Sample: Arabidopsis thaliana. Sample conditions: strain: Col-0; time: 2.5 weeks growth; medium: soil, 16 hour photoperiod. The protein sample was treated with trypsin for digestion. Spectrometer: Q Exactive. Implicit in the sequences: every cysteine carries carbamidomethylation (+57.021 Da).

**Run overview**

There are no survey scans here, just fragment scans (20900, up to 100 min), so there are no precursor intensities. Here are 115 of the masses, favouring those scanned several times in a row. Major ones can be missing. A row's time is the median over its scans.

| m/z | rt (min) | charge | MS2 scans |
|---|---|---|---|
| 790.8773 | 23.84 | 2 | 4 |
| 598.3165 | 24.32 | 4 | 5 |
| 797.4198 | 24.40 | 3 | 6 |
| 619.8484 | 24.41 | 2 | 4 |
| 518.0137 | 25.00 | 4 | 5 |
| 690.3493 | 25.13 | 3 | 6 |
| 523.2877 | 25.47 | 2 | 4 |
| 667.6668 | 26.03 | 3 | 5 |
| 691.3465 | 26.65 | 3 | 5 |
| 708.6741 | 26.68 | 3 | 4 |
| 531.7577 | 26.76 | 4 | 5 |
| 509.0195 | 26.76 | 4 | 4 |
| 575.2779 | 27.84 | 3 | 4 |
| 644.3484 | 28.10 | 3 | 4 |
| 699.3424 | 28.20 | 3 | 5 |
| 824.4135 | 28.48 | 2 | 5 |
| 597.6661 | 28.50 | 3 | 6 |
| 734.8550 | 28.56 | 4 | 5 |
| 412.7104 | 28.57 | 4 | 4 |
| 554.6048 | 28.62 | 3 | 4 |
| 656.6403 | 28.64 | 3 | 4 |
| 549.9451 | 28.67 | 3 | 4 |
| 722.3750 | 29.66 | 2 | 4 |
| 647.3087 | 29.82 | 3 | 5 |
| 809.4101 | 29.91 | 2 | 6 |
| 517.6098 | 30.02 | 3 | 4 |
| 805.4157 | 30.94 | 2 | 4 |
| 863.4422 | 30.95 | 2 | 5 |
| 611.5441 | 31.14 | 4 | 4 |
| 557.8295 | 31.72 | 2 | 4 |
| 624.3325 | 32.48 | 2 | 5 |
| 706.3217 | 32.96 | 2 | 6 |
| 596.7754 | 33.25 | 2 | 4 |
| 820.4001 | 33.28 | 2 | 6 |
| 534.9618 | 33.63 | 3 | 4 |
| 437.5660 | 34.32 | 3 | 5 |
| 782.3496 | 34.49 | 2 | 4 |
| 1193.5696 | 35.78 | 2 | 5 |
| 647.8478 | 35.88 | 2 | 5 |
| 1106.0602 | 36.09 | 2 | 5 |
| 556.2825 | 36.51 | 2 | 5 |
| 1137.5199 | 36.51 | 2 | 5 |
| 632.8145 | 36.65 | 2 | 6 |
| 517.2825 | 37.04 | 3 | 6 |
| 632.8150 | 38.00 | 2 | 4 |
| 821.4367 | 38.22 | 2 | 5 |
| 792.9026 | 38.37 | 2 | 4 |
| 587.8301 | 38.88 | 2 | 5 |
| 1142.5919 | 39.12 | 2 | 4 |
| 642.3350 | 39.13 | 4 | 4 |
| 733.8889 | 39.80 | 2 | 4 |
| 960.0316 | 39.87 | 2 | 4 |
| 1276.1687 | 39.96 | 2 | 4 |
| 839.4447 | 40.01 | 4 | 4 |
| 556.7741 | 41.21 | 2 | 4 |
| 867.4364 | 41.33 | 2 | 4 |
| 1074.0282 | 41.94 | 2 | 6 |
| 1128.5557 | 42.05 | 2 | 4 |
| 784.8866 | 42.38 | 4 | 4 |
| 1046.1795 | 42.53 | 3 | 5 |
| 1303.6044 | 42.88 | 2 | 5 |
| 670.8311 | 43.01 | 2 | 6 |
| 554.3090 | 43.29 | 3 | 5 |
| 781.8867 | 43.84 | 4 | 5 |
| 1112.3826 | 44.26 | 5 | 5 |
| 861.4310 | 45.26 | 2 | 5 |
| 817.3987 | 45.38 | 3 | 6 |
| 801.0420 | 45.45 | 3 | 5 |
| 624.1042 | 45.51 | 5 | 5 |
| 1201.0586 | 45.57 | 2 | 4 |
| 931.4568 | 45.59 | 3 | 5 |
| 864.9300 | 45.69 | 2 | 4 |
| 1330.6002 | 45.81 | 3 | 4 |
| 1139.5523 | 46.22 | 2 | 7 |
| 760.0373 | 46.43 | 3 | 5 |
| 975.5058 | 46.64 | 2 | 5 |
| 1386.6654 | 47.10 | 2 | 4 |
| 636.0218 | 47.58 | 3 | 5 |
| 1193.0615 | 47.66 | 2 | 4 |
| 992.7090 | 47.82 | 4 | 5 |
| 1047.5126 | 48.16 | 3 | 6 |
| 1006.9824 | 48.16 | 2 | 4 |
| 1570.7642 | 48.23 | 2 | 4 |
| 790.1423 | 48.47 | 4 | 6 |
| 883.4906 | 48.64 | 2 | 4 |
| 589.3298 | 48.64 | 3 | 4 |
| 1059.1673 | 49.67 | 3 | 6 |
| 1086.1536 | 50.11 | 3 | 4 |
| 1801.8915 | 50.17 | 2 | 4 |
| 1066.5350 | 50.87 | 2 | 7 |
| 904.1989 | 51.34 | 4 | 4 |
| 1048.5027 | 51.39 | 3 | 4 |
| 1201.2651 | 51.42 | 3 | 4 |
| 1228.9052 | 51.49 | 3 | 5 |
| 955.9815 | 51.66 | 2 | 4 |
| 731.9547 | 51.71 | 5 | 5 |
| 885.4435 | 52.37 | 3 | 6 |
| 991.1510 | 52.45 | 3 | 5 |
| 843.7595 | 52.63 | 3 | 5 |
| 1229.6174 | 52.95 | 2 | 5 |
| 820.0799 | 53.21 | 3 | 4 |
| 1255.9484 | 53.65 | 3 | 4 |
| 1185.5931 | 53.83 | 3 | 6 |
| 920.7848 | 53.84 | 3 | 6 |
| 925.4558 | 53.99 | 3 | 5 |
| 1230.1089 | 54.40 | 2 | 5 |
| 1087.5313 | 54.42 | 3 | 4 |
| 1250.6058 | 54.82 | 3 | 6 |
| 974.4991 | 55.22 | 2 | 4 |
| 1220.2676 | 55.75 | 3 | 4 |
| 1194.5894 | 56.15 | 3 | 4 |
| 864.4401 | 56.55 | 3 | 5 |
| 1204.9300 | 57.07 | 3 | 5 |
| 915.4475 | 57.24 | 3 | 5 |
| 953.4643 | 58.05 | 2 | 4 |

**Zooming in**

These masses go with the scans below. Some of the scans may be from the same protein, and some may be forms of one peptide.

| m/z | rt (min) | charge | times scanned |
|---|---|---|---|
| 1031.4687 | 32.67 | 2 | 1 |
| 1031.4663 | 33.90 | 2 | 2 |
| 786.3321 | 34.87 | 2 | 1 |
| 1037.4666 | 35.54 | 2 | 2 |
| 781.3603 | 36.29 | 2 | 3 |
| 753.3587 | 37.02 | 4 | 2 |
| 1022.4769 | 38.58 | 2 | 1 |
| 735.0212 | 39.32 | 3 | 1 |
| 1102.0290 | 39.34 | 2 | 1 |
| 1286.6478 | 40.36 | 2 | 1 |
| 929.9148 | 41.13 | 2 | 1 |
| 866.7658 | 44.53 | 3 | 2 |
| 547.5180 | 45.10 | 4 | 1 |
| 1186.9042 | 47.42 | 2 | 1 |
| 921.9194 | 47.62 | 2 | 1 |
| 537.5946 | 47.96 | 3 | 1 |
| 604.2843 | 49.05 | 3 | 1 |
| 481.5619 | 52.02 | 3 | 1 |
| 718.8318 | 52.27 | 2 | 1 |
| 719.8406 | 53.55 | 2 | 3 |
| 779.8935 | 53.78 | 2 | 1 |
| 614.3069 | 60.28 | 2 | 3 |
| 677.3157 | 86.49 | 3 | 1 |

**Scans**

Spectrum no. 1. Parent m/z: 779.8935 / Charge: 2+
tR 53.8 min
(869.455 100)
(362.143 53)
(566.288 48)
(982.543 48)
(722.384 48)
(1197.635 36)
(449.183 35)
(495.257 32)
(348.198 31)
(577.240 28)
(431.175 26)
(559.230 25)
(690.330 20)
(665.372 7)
What each peak is: b2 at 362.143; b3-H2O at 431.175; b3 at 449.183; y4 at 495.257; b4-H2O at 559.230; y5 at 566.288; b4 at 577.240; y6 at 665.372; b5 at 690.330; y7 at 722.384; y8 at 869.455; y9 at 982.543; y11 at 1197.635
Top hit: [Formyl]-FWSQIFGVAFSNK (high)
Protein: Photosystem II D2 protein (psbD, P56761)

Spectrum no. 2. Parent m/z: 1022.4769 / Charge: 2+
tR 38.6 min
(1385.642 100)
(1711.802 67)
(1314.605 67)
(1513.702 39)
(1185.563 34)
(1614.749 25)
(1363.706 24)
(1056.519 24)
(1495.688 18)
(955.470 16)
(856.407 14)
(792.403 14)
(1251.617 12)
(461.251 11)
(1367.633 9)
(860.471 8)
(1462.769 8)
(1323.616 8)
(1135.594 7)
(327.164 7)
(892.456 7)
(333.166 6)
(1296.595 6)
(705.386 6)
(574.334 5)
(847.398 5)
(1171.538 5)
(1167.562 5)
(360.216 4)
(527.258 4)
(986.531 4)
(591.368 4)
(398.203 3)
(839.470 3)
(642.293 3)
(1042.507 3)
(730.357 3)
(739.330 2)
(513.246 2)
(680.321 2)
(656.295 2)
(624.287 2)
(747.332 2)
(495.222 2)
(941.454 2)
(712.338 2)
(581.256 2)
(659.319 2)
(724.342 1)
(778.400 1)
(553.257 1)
What each peak is: internal PTQA at 398.203; b5-H2O at 513.246; y5 at 574.334; b6-NH3 at 642.293; internal PTQAEE at 656.295; b6 at 659.319; b7-H2O at 712.338; b7 at 730.357; y7 at 792.403; y15-H2O++ at 847.398; y15++ at 856.407; y8 at 955.470; y9 at 1056.519; y10-H2O at 1167.562; y10 at 1185.563; y11-H2O at 1296.595; y11 at 1314.605; y12-H2O at 1367.633; y12 at 1385.642; y13-H2O at 1495.688; y13 at 1513.702; y14 at 1614.749; y15 at 1711.802
Top hit: AFNPTQAEETYSMVTANR[Methyl] (low)
Protein: Photosystem II D2 protein (psbD, P56761), if the peptide is right

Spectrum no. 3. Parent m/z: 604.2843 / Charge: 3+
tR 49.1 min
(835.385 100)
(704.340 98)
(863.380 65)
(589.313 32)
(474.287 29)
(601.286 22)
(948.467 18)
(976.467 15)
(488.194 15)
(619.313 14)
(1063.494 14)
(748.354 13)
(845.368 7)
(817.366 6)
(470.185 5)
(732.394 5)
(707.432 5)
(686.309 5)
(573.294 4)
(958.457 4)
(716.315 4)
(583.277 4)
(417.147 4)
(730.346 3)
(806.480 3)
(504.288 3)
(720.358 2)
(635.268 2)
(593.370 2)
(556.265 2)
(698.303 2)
What each peak is: y3 at 474.287; internal KDLF at 504.288; a5 at 573.294; b5-H2O at 583.277; y4 at 589.313; b5 at 601.286; y5 at 704.340; a6 at 720.358; b6-H2O at 730.346; b6 at 748.354; y6-H2O at 817.366; y6 at 835.385; b7-H2O at 845.368; b7 at 863.380; y7 at 948.467; b8-H2O at 958.457; b8 at 976.467; y8 at 1063.494
Top hit: DEKDLFDIMDDWLR (very high)
Protein: Photosystem II D2 protein (psbD, P56761)

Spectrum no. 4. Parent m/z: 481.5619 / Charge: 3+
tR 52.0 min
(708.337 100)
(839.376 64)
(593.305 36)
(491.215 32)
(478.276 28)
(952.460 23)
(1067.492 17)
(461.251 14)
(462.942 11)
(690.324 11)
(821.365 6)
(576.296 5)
What each peak is: y3-NH3 at 461.251; y3 at 478.276; b4 at 491.215; y4 at 593.305; y5-H2O at 690.324; y5 at 708.337; y6-H2O at 821.365; y6 at 839.376; y7 at 952.460; y8 at 1067.492
Top hit: DLFDIMDDW[Trp->Kynurenin]LR (high)
Protein: Photosystem II D2 protein (psbD, P56761)

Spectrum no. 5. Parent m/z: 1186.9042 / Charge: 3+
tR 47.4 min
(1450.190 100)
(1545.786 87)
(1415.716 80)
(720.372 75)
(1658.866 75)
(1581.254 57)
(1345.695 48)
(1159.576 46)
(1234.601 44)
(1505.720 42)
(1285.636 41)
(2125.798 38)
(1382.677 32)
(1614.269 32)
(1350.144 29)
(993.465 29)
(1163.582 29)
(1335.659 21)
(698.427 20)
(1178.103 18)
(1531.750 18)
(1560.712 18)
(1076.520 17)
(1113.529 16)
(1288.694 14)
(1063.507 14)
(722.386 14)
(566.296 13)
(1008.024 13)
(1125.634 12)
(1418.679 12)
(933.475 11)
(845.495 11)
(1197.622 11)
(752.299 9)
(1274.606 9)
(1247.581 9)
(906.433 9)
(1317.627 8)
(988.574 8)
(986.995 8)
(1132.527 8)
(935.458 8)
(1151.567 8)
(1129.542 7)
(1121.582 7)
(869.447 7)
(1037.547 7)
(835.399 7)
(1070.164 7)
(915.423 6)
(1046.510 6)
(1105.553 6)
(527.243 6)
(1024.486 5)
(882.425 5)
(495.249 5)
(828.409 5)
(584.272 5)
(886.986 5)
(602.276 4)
What each peak is: y4 at 495.249; internal PTQAE at 527.243; y5 at 566.296; y7 at 722.386; y8 at 869.447; y17++ at 986.995; y11 at 1197.622; y22++ at 1285.636; y23++ at 1350.144; b24++ at 1418.679; y25++ at 1450.190; y26-NH3++ at 1505.720
Top hit: AFNPTQAEETYSM[Oxidation]VTANRFWSQIFGVAFSNK via the M+1 peak (moderate); AFNPTQAEETYSMVTANRFW[Oxidation]SQIFGVAFSNK via the M+1 peak (very low)
Protein: Photosystem II D2 protein (psbD, P56761)

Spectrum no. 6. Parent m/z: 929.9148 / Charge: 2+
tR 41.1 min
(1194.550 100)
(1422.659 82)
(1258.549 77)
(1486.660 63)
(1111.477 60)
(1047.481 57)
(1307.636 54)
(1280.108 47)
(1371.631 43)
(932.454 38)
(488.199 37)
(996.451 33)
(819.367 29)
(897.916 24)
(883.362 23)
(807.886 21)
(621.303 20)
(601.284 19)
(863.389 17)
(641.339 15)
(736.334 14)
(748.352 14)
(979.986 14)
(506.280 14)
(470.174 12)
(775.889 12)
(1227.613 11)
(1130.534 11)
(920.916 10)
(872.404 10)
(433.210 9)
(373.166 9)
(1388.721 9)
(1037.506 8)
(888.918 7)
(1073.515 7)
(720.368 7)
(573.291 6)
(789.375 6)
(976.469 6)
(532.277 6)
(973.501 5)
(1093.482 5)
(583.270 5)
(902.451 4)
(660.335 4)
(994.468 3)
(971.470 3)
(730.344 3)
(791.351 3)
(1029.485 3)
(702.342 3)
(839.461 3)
Against scan 3, the neutral mass is about 47.98 Da heavier. Recurring here: that scan's b5, b6, b7 and b8. Shifted by that mass: scan 3's y6 to 883.362, y7 to 996.451, y8 to 1111.477.
What each peak is: b3 at 373.166; b4 at 488.199; y3 at 506.280; a5 at 573.291; b5-H2O at 583.270; b5 at 601.284; y4 at 621.303; b6-H2O at 730.344; y5 at 736.334; b6 at 748.352; y12++ at 807.886; y6-CH4SO at 819.367; b7 at 863.389; y13++ at 872.404; y6 at 883.362; precursor-CH4SO++ at 897.916; precursor-H2O++ at 920.916; y7-CH4SO at 932.454; b8 at 976.469; y7 at 996.451; y8-CH4SO at 1047.481; y8-H2O at 1093.482; y8 at 1111.477; y9-CH4SO at 1194.550; y9 at 1258.549; y10-CH4SO at 1307.636; y10 at 1371.631; y11-CH4SO at 1422.659; y11 at 1486.660
Top hit: DEKDLFDIM[Oxidation]DDW[Dioxidation]LR (high)
Protein: Photosystem II D2 protein (psbD, P56761)

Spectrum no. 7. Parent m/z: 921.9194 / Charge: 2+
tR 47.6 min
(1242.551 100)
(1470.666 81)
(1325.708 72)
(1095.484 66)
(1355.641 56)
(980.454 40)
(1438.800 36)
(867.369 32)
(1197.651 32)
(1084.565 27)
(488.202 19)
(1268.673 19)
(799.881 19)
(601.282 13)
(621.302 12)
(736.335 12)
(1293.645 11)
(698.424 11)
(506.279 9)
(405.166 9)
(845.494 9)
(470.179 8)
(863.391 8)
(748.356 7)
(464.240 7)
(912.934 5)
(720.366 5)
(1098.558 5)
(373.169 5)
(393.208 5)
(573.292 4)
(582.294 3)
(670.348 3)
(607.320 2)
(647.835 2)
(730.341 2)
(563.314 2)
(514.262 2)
Relative to scan 6, the neutral mass is about 15.99 Da lighter. Recurring here: scan 6's b3, b4, b5, b6, b7, y3, y4 and y5. Moved by the same mass: that scan's y6 to 867.369, y7 to 980.454, y8 to 1095.484, y9 to 1242.551, y10 to 1355.641.
What each peak is: b3 at 373.169; b4 at 488.202; y3 at 506.279; a5 at 573.292; b5 at 601.282; y4 at 621.302; b6-H2O at 730.341; y5 at 736.335; b6 at 748.356; y12++ at 799.881; b7 at 863.391; y6 at 867.369; y7 at 980.454; y8 at 1095.484; y9 at 1242.551; y10 at 1355.641; y11 at 1470.666
Top hit: DEKDLFDIMDDW[Dioxidation]LR (high)
Protein: Photosystem II D2 protein (psbD, P56761)

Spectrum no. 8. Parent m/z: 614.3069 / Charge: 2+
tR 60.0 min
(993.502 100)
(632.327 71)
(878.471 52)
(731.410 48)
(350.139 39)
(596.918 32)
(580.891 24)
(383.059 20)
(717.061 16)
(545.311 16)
What each peak is: b3 at 350.139; y4 at 545.311; y5 at 632.327; y6 at 731.410; y7 at 878.471; y8 at 993.502
Top hit: AYDFVSQEIR (very high)
Protein: Photosystem II D2 protein (psbD, P56761)

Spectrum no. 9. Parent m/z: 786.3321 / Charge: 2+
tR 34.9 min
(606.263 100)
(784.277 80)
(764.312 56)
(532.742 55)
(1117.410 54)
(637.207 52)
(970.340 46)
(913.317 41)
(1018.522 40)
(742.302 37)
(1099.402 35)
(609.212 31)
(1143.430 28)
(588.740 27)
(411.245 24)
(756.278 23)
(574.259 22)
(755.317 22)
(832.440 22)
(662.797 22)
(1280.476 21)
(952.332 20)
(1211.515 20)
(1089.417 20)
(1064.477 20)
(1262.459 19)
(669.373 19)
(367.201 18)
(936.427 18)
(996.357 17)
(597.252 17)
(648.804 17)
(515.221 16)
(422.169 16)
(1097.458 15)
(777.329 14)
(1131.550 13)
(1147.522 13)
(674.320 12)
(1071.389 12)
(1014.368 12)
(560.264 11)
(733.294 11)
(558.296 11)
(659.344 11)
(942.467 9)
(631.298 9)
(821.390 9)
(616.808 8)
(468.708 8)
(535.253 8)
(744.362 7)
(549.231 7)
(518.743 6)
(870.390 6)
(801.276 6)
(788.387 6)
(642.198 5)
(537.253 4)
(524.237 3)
What each peak is: y8-NH3++ at 524.237; y4 at 558.296; a6 at 609.212; b6 at 637.207; y5 at 659.344; y12-NH3++ at 742.302; a7 at 756.278; precursor-H2O++ at 777.329; b7 at 784.277; y6 at 788.387; b8 at 913.317; b9-H2O at 996.357; b9 at 1014.368; b10-H2O at 1143.430
Top hit: AAEDPEFETFYTK, carrying an aluminium ion in place of three protons (+23.958 Da) at an undetermined site (low)
Protein: Photosystem II D2 protein (psbD, P56761), if the peptide is right

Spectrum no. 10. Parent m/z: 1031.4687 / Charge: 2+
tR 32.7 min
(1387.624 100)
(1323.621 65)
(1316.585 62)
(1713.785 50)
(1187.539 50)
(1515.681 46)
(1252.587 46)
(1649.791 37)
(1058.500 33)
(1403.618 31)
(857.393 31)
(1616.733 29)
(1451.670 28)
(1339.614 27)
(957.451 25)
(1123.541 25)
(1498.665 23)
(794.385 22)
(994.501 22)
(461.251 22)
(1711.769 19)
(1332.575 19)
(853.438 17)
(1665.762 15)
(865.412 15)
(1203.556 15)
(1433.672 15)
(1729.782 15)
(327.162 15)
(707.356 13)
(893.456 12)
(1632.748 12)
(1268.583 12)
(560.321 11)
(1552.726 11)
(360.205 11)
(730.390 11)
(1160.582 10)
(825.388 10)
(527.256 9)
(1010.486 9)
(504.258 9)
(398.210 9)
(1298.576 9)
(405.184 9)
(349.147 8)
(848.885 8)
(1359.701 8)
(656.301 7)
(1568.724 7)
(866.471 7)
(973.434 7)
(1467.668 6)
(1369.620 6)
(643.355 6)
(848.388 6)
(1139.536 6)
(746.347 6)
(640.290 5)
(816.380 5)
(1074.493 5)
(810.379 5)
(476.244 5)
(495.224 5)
What each peak is: y3 at 360.205; y4 at 461.251; y5 at 560.321; y6-CH4SO at 643.355; y6 at 707.356; y7-CH4SO at 730.390; b7 at 746.347; y7 at 794.385; b8-H2O at 857.393; y8-CH4SO at 893.456; y8 at 957.451; y9-CH4SO at 994.501; y9 at 1058.500; y10-CH4SO at 1123.541; y10 at 1187.539; y11-CH4SO at 1252.587; y11-H2O at 1298.576; y11 at 1316.585; y12-CH4SO at 1323.621; y12-H2O at 1369.620; y12 at 1387.624; y13-NH3 at 1498.665; y13 at 1515.681; y14-CH4SO at 1552.726; y14 at 1616.733; y15-H2O at 1711.769; y15 at 1729.782
Top hit: AFNP[Oxidation]TQAEETYSM[Oxidation]VTANR (very low)
Protein: Photosystem II D2 protein (psbD, P56761), if the peptide is right

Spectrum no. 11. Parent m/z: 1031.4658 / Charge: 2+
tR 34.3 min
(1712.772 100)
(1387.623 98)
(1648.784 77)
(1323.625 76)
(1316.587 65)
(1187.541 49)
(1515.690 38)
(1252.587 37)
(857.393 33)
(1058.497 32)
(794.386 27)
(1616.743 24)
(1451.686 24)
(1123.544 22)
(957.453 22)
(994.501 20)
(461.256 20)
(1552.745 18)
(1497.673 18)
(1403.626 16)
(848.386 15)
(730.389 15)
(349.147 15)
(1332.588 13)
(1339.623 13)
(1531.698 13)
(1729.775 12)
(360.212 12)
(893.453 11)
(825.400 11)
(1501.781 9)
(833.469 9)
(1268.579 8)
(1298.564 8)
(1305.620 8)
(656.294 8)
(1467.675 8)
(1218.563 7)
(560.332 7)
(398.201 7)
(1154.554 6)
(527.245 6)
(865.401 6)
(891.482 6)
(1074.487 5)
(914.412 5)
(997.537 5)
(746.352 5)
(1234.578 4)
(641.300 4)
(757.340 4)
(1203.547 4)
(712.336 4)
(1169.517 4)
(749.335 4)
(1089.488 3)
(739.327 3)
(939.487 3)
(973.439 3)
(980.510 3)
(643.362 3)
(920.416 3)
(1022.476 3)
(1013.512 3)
What each peak is: y4 at 461.256; y7-CH4SO at 730.389; b7 at 746.352; y13-H2O++ at 749.335; y7 at 794.386; b8-H2O at 857.393; y15++ at 865.401; y8-CH4SO at 893.453; y8 at 957.453; y9-CH4SO at 994.501; precursor-H2O++ at 1022.476; y9 at 1058.497; y10-CH4SO at 1123.544; y10-H2O at 1169.517; y10 at 1187.541; y11-CH4SO at 1252.587; y11-H2O at 1298.564; y11 at 1316.587; y12-CH4SO at 1323.625; y12 at 1387.623; y13-CH4SO at 1451.686; y13-H2O at 1497.673; y13 at 1515.690; y14 at 1616.743; y15-NH3 at 1712.772; y15 at 1729.775
Top hit: AFNP[Oxidation]TQAEETYSM[Oxidation]VTANR (moderate)
Protein: Photosystem II D2 protein (psbD, P56761), if the peptide is right

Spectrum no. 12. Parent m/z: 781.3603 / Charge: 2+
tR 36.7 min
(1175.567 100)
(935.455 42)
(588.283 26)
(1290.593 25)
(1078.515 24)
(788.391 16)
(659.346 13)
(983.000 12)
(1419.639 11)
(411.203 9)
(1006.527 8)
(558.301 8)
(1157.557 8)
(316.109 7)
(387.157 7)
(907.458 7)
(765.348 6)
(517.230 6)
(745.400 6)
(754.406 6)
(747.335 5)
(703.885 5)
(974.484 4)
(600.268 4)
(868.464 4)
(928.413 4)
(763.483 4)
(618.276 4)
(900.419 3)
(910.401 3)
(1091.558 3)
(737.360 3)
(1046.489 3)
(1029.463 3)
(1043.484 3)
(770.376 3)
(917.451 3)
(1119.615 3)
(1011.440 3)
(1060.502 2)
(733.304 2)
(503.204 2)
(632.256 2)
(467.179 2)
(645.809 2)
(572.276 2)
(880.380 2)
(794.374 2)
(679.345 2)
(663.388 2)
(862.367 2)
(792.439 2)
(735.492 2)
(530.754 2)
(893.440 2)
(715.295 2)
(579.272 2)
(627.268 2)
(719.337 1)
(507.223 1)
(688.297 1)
What each peak is: b4 at 387.157; internal PE[Methyl]FE at 517.230; y8-H2O++ at 530.754; y4 at 558.301; y9-H2O++ at 579.272; y9++ at 588.283; b6 at 627.268; y10++ at 645.809; y5 at 659.346; internal PE[Methyl]FETF at 765.348; y6-H2O at 770.376; y6 at 788.391; y7-H2O at 917.451; y7 at 935.455; y8-H2O at 1060.502; y8 at 1078.515; y9-H2O at 1157.557; y9 at 1175.567; y10 at 1290.593; y11 at 1419.639
Top hit: AAEDPE[Methyl]FETFYTK (high)
Protein: Photosystem II D2 protein (psbD, P56761)

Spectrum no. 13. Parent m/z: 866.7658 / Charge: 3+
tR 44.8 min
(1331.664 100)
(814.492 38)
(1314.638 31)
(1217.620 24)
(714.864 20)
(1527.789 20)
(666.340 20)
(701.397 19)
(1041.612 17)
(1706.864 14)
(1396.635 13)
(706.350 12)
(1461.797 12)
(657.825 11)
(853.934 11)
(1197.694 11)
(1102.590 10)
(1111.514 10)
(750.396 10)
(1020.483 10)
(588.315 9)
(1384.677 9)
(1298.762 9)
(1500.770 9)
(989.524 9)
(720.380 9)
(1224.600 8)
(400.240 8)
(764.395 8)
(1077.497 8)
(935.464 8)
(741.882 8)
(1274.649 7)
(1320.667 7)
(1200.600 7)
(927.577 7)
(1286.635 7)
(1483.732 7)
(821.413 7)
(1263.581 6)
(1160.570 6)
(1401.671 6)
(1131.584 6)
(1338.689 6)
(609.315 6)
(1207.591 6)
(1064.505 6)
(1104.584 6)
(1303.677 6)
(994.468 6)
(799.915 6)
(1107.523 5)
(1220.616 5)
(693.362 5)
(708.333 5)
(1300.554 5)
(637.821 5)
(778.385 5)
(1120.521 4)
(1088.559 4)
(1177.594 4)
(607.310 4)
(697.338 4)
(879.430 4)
What each peak is: y5 at 588.315; y6 at 701.397; y7 at 814.492; y8 at 927.577; y9 at 1041.612; y10 at 1197.694; y11 at 1298.762; b11 at 1300.554; y12 at 1461.797
Top hit: AAEDPEFETFYTK[Formyl]NILLNEGIR (very low)
Protein: Photosystem II D2 protein (psbD, P56761), if the peptide is right

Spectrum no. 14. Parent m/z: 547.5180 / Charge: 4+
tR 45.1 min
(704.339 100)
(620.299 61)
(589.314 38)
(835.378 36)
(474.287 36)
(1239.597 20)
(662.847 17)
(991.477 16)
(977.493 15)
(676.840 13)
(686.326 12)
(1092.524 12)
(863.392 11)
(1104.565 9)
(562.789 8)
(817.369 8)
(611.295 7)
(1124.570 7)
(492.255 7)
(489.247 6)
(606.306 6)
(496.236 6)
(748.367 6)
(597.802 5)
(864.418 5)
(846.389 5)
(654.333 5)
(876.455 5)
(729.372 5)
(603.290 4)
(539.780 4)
Against scan 3, this peptide measures about 376.21 Da heavier. Shared peaks include scan 3's y3, y4, y5 and y6. Shifted by that mass: that scan's b5 to 977.493 (b8 here), b6 to 1124.570 (b9 here), b7 to 1239.597 (b10 here).
What each peak is: y3 at 474.287; b8++ at 489.247; b4 at 492.255; b9++ at 562.789; y4 at 589.314; b5-H2O at 603.290; b10-H2O++ at 611.295; b10++ at 620.299; b11++ at 676.840; y5-H2O at 686.326; y5 at 704.339; y6-H2O at 817.369; y6 at 835.378; b7-H2O at 846.389; b7 at 864.418; b8 at 977.493; b9 at 1124.570; b10 at 1239.597
Top hit: FTKDEKDLFDIMDDWLR (very high)
Protein: Photosystem II D2 protein (psbD, P56761)

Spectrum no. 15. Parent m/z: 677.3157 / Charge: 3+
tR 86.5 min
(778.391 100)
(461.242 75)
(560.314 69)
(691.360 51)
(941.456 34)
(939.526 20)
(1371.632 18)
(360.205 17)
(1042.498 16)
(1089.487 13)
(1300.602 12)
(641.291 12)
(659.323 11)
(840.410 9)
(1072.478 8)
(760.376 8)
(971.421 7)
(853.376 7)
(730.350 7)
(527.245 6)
What each peak is: y3 at 360.205; y4 at 461.242; internal PTQAE at 527.245; y5 at 560.314; b6 at 659.323; y6 at 691.360; b7 at 730.350; y7-H2O at 760.376; y7 at 778.391; y8 at 941.456; b9-NH3 at 971.421; y9 at 1042.498; b10-NH3 at 1072.478; b10 at 1089.487; y11 at 1300.602; y12 at 1371.632
Top hit: AFNPTQAEETYSMVTANR (very high)
Protein: Photosystem II D2 protein (psbD, P56761)

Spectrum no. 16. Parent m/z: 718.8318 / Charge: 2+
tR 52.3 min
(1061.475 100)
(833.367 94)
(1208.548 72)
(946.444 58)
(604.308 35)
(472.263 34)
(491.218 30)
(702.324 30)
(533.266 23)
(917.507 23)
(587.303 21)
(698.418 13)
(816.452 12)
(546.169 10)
What each peak is: b4 at 491.218; internal MD[Dehydrated]DW[Oxidation] at 546.169; y4-H2O at 587.303; b5 at 604.308; y5 at 702.324; y6 at 833.367; y7 at 946.444; y8 at 1061.475; y9 at 1208.548
Top hit: DLFDIMD[Dehydrated]DW[Oxidation]LR (very low)
Protein: Photosystem II D2 protein (psbD, P56761), if the peptide is right

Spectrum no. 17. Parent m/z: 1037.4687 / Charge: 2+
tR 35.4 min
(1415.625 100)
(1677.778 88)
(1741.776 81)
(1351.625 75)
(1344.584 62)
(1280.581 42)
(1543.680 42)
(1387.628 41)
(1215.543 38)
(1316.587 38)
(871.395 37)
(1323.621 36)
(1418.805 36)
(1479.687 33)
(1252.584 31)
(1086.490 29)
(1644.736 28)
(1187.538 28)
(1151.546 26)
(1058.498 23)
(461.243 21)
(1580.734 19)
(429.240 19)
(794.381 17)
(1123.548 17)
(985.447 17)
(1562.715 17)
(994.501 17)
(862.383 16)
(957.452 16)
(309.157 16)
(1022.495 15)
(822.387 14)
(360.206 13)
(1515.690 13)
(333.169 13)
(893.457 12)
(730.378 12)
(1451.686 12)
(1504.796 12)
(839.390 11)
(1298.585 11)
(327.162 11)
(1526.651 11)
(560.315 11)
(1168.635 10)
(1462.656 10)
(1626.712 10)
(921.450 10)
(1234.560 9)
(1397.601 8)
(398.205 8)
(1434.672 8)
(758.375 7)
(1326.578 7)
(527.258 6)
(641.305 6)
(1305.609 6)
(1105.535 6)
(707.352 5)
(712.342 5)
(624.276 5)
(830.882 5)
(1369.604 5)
Against scan 15, the neutral mass is about 44.00 Da heavier. Recurring here: scan 15's y3, y4 and y5. Shifted by that mass: that scan's y7 to 822.387, y8 to 985.447, y9 to 1086.490, y11 to 1344.584, y12 to 1415.625.
What each peak is: y3 at 360.206; internal PTQA at 398.205; y4 at 461.243; y5 at 560.315; b6-H2O at 641.305; y6 at 707.352; b7-H2O at 712.342; y7 at 822.387; y15-CH4SO++ at 839.390; y15-H2O++ at 862.383; y15++ at 871.395; y8-CH4SO at 921.450; y8 at 985.447; y9-CH4SO at 1022.495; y9 at 1086.490; y10-CH4SO at 1151.546; y10 at 1215.543; b11-H2O at 1234.560; y11-CH4SO at 1280.581; y11-H2O at 1326.578; y11 at 1344.584; y12-CH4SO at 1351.625; y12-H2O at 1397.601; y12 at 1415.625; y13-CH4SO at 1479.687; y13-NH3 at 1526.651; y13 at 1543.680; y14-CH4SO at 1580.734; y14-H2O at 1626.712; y14 at 1644.736; y15-CH4SO at 1677.778; y15 at 1741.776
Top hit: AFNPTQAEETYS[Formyl]M[Oxidation]VTANR (moderate); AFNPTQAEET[Formyl]YSM[Oxidation]VTANR (very low)
Protein: Photosystem II D2 protein (psbD, P56761)

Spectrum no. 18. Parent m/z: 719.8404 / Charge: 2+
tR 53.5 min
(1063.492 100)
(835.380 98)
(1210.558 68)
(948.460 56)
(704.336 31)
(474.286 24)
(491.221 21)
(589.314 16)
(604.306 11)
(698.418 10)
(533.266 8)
Against scan 4, this peptide measures about 4.00 Da lighter. Recurring here: that scan's b4. Moved by the same mass: scan 4's y3 to 474.286, y4 to 589.314, y5 to 704.336, y6 to 835.380, y7 to 948.460.
What each peak is: y3 at 474.286; b4 at 491.221; y4 at 589.314; b5 at 604.306; y5 at 704.336; y6 at 835.380; y7 at 948.460; y8 at 1063.492; y9 at 1210.558
Top hit: DLFDIMDDWLR (very high)
Protein: Photosystem II D2 protein (psbD, P56761)

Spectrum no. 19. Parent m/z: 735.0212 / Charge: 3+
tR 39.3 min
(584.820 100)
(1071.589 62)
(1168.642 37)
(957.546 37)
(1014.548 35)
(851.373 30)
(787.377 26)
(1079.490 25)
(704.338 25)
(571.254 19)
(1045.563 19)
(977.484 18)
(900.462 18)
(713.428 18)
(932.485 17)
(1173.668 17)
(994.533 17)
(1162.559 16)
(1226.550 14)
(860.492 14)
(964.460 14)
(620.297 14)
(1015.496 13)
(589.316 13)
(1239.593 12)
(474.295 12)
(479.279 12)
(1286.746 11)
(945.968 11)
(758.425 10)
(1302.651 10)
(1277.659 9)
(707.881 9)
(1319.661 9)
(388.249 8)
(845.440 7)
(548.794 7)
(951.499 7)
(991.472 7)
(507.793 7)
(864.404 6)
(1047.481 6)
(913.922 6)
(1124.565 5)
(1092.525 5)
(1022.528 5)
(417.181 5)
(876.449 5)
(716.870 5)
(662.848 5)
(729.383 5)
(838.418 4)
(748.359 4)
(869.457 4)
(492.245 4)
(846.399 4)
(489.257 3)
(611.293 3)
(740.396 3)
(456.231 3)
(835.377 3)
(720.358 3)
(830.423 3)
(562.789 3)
Relative to scan 14, this peptide measures about 16.00 Da heavier. The peaks in common include scan 14's b8, b8++, b9, b9++, b10, b10++, y4 and y5. Moved by the same mass: that scan's y6 to 851.373.
What each peak is: y6-H2O++ at 417.181; b8++ at 489.257; b4 at 492.245; b9++ at 562.789; y4 at 589.316; b10-H2O++ at 611.293; b10++ at 620.297; y5 at 704.338; y6-CH4SO at 787.377; b7-H2O at 846.399; y6 at 851.373; b7 at 864.404; y7-CH4SO at 900.462; y14++ at 913.922; y7 at 964.460; b8 at 977.484; y8 at 1079.490; b9 at 1124.565; y9-CH4SO at 1162.559; y9 at 1226.550; b10 at 1239.593
Top hit: FTKDEKDLFDIM[Oxidation]DDWLR (very high)
Protein: Photosystem II D2 protein (psbD, P56761)

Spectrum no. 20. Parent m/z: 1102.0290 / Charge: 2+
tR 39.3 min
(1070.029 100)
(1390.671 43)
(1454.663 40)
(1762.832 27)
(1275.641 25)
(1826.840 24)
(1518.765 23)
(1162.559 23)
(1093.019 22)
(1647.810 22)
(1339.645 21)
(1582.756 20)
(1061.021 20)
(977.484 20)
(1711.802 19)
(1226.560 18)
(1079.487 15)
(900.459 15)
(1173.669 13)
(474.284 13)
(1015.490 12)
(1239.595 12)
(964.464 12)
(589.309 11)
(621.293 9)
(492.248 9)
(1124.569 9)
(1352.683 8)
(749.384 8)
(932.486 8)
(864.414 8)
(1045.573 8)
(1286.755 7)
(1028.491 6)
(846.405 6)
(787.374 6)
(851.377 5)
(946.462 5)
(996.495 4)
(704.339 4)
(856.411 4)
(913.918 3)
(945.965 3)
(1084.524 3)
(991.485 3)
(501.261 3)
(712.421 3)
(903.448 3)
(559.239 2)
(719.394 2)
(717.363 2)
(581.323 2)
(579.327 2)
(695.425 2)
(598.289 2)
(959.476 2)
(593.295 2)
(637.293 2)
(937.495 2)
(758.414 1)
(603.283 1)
Same neutral mass as scan 19, at another charge and at about the same time. Shared peaks include scan 19's b10, y4, y5, y6, y7, y8, y9 and y14++.
What each peak is: y3 at 474.284; b4 at 492.248; y4 at 589.309; a5 at 593.295; b5-H2O at 603.283; b5 at 621.293; y5 at 704.339; b6 at 749.384; y6-CH4SO at 787.374; b7-H2O at 846.405; y6 at 851.377; y13++ at 856.411; b7 at 864.414; y7-CH4SO at 900.459; y14++ at 913.918; y7-H2O at 946.462; b8-H2O at 959.476; y7 at 964.464; b8 at 977.484; y16-CH4SO++ at 996.495; y8-CH4SO at 1015.490; y16++ at 1028.491; precursor-CH4SO++ at 1070.029; y8 at 1079.487; precursor-H2O++ at 1093.019; b9 at 1124.569; y9-CH4SO at 1162.559; y9 at 1226.560; b10 at 1239.595; y10-CH4SO at 1275.641; y10 at 1339.645; b11 at 1352.683; y11-CH4SO at 1390.671; y11 at 1454.663; y12-CH4SO at 1518.765; y12 at 1582.756; y13-CH4SO at 1647.810; y13 at 1711.802; y14-CH4SO at 1762.832; y14 at 1826.840
Top hit: FTKDEKDLFDIM[Oxidation]DDWLR (very high)
Protein: Photosystem II D2 protein (psbD, P56761)

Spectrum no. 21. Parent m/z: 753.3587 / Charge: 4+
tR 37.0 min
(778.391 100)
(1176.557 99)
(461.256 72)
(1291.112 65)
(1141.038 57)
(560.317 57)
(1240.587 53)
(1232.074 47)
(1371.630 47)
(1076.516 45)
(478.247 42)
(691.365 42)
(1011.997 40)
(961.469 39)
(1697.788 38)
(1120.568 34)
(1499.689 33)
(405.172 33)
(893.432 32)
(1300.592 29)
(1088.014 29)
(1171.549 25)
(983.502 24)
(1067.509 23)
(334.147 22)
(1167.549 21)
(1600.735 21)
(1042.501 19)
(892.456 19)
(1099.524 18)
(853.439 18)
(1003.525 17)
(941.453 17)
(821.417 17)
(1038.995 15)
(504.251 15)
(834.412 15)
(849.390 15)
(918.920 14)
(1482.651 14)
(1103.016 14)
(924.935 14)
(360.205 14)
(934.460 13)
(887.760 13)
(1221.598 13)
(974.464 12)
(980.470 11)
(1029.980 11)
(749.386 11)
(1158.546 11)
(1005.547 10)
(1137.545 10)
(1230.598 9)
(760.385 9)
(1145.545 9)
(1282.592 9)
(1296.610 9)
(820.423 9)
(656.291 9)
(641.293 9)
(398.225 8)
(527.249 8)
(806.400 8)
What each peak is: internal SM[Oxidation]V at 334.147; internal PTQAE at 527.249; internal PTQAEE at 656.291; y16++ at 961.469; y8 at 983.502; y17++ at 1011.997; y18-H2O++ at 1067.509; y18++ at 1076.516; y19++ at 1141.038; y20-H2O++ at 1167.549; y20++ at 1176.557; y21-NH3++ at 1232.074; y21++ at 1240.587; y22-NH3++ at 1282.592; y22++ at 1291.112
Top hit: AFNPTQAEETYSM[Oxidation]VTANRFWSQIFGV (moderate); AFNPTQAEETYSMVTANRFW[Oxidation]SQIFGV (very low)
Protein: Photosystem II D2 protein (psbD, P56761)

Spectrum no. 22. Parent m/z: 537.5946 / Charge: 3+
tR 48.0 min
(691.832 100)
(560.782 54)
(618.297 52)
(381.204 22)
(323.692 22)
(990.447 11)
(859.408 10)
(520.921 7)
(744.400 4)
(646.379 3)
What each peak is: y4++ at 323.692; y5++ at 381.204; y8++ at 560.782; y9++ at 618.297; y4 at 646.379; y10++ at 691.832; y6-NH3 at 859.408; y7-NH3 at 990.447
Top hit: DLFDIMDDW[Oxidation]LRR (very low)
Protein: Photosystem II D2 protein (psbD, P56761), if the peptide is right

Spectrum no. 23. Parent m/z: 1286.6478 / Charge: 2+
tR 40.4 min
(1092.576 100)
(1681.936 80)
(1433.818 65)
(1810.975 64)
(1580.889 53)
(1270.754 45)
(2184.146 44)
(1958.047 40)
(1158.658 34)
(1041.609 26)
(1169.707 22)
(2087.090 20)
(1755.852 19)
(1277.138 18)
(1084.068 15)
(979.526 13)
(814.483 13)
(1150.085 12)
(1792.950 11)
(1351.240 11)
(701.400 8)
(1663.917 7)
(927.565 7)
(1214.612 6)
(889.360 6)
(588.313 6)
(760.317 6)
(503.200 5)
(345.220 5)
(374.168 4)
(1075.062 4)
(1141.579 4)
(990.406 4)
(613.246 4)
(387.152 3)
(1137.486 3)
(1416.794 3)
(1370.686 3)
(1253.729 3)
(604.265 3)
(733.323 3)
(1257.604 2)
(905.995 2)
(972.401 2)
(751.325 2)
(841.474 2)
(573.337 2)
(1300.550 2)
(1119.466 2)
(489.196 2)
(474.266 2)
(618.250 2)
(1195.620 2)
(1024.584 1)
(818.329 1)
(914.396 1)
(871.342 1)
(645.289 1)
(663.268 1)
What each peak is: b4 at 387.152; y4 at 474.266; y5 at 588.313; internal PEFET at 604.265; b6 at 613.246; y6 at 701.400; b7 at 760.317; y7 at 814.483; y14++ at 841.474; b8-H2O at 871.342; b8 at 889.360; y15++ at 905.995; y8 at 927.565; b9-H2O at 972.401; y16++ at 979.526; b9 at 990.406; y9-NH3 at 1024.584; y9 at 1041.609; y18-NH3++ at 1084.068; y18++ at 1092.576; b10-H2O at 1119.466; b10 at 1137.486; y19-NH3++ at 1141.579; y19++ at 1150.085; y10 at 1169.707; y20++ at 1214.612; y11-NH3 at 1253.729; y11 at 1270.754; precursor-NH3++ at 1277.138; b11 at 1300.550; y12-NH3 at 1416.794; y12 at 1433.818; y13 at 1580.889; y14-H2O at 1663.917; y14 at 1681.936; y15-H2O at 1792.950; y15 at 1810.975; y16 at 1958.047; y17 at 2087.090; y18 at 2184.146
Top hit: AAEDPEFETFYTKNILLNEGIR via the M+2 peak (very high)
Protein: Photosystem II D2 protein (psbD, P56761)

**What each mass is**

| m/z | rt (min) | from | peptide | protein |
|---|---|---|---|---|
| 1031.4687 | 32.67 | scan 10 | AFNP[Oxidation]TQAEETYSM[Oxidation]VTANR (only a guess) | psbD, if the peptide is right |
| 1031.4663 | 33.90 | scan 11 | AFNP[Oxidation]TQAEETYSM[Oxidation]VTANR (uncertain) | psbD, if the peptide is right |
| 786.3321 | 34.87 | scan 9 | AAEDPEFETFYTK + an aluminium ion in place of three protons (+23.958 Da) (site open) (only a guess) | psbD, if the peptide is right |
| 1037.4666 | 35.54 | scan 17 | AFNPTQAEETYS[Formyl]M[Oxidation]VTANR (site uncertain) | psbD |
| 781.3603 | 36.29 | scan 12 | AAEDPE[Methyl]FETFYTK | psbD |
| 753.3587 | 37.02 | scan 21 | AFNPTQAEETYSM[Oxidation]VTANRFWSQIFGV (site uncertain) | psbD |
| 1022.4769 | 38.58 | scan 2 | AFNPTQAEETYSMVTANR[Methyl] (uncertain) | psbD, if the peptide is right |
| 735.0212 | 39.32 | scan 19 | FTKDEKDLFDIM[Oxidation]DDWLR | psbD |
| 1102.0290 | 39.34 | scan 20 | FTKDEKDLFDIM[Oxidation]DDWLR | psbD |
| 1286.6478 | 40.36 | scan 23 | AAEDPEFETFYTKNILLNEGIR via the M+2 peak | psbD |
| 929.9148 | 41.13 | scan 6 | DEKDLFDIM[Oxidation]DDW[Dioxidation]LR | psbD |
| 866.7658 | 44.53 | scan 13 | AAEDPEFETFYTK[Formyl]NILLNEGIR (only a guess) | psbD, if the peptide is right |
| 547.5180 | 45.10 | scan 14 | FTKDEKDLFDIMDDWLR | psbD |
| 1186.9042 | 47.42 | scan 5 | AFNPTQAEETYSM[Oxidation]VTANRFWSQIFGVAFSNK via the M+1 peak (site uncertain) | psbD |
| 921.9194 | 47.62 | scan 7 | DEKDLFDIMDDW[Dioxidation]LR | psbD |
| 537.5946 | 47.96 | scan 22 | DLFDIMDDW[Oxidation]LRR (only a guess) | psbD, if the peptide is right |
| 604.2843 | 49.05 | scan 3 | DEKDLFDIMDDWLR | psbD |
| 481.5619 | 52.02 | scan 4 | DLFDIMDDW[Trp->Kynurenin]LR | psbD |
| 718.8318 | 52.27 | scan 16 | DLFDIMD[Dehydrated]DW[Oxidation]LR (only a guess) | psbD, if the peptide is right |
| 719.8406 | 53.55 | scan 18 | DLFDIMDDWLR | psbD |
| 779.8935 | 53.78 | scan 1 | [Formyl]-FWSQIFGVAFSNK | psbD |
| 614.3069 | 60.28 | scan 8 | AYDFVSQEIR | psbD |
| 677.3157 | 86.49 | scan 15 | AFNPTQAEETYSMVTANR | psbD |

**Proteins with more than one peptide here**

- Scans 1, 3, 4, 5, 6, 7, 8, 12, 14, 15, 17, 18, 19, 20, 21 and 23: 10 peptides of Photosystem II D2 protein (psbD, P56761). These scans cover residues 8-24, 235-265 and 296-327 of its 353 residues. Scans 2, 9, 10, 11, 13, 16 and 22 may belong here too.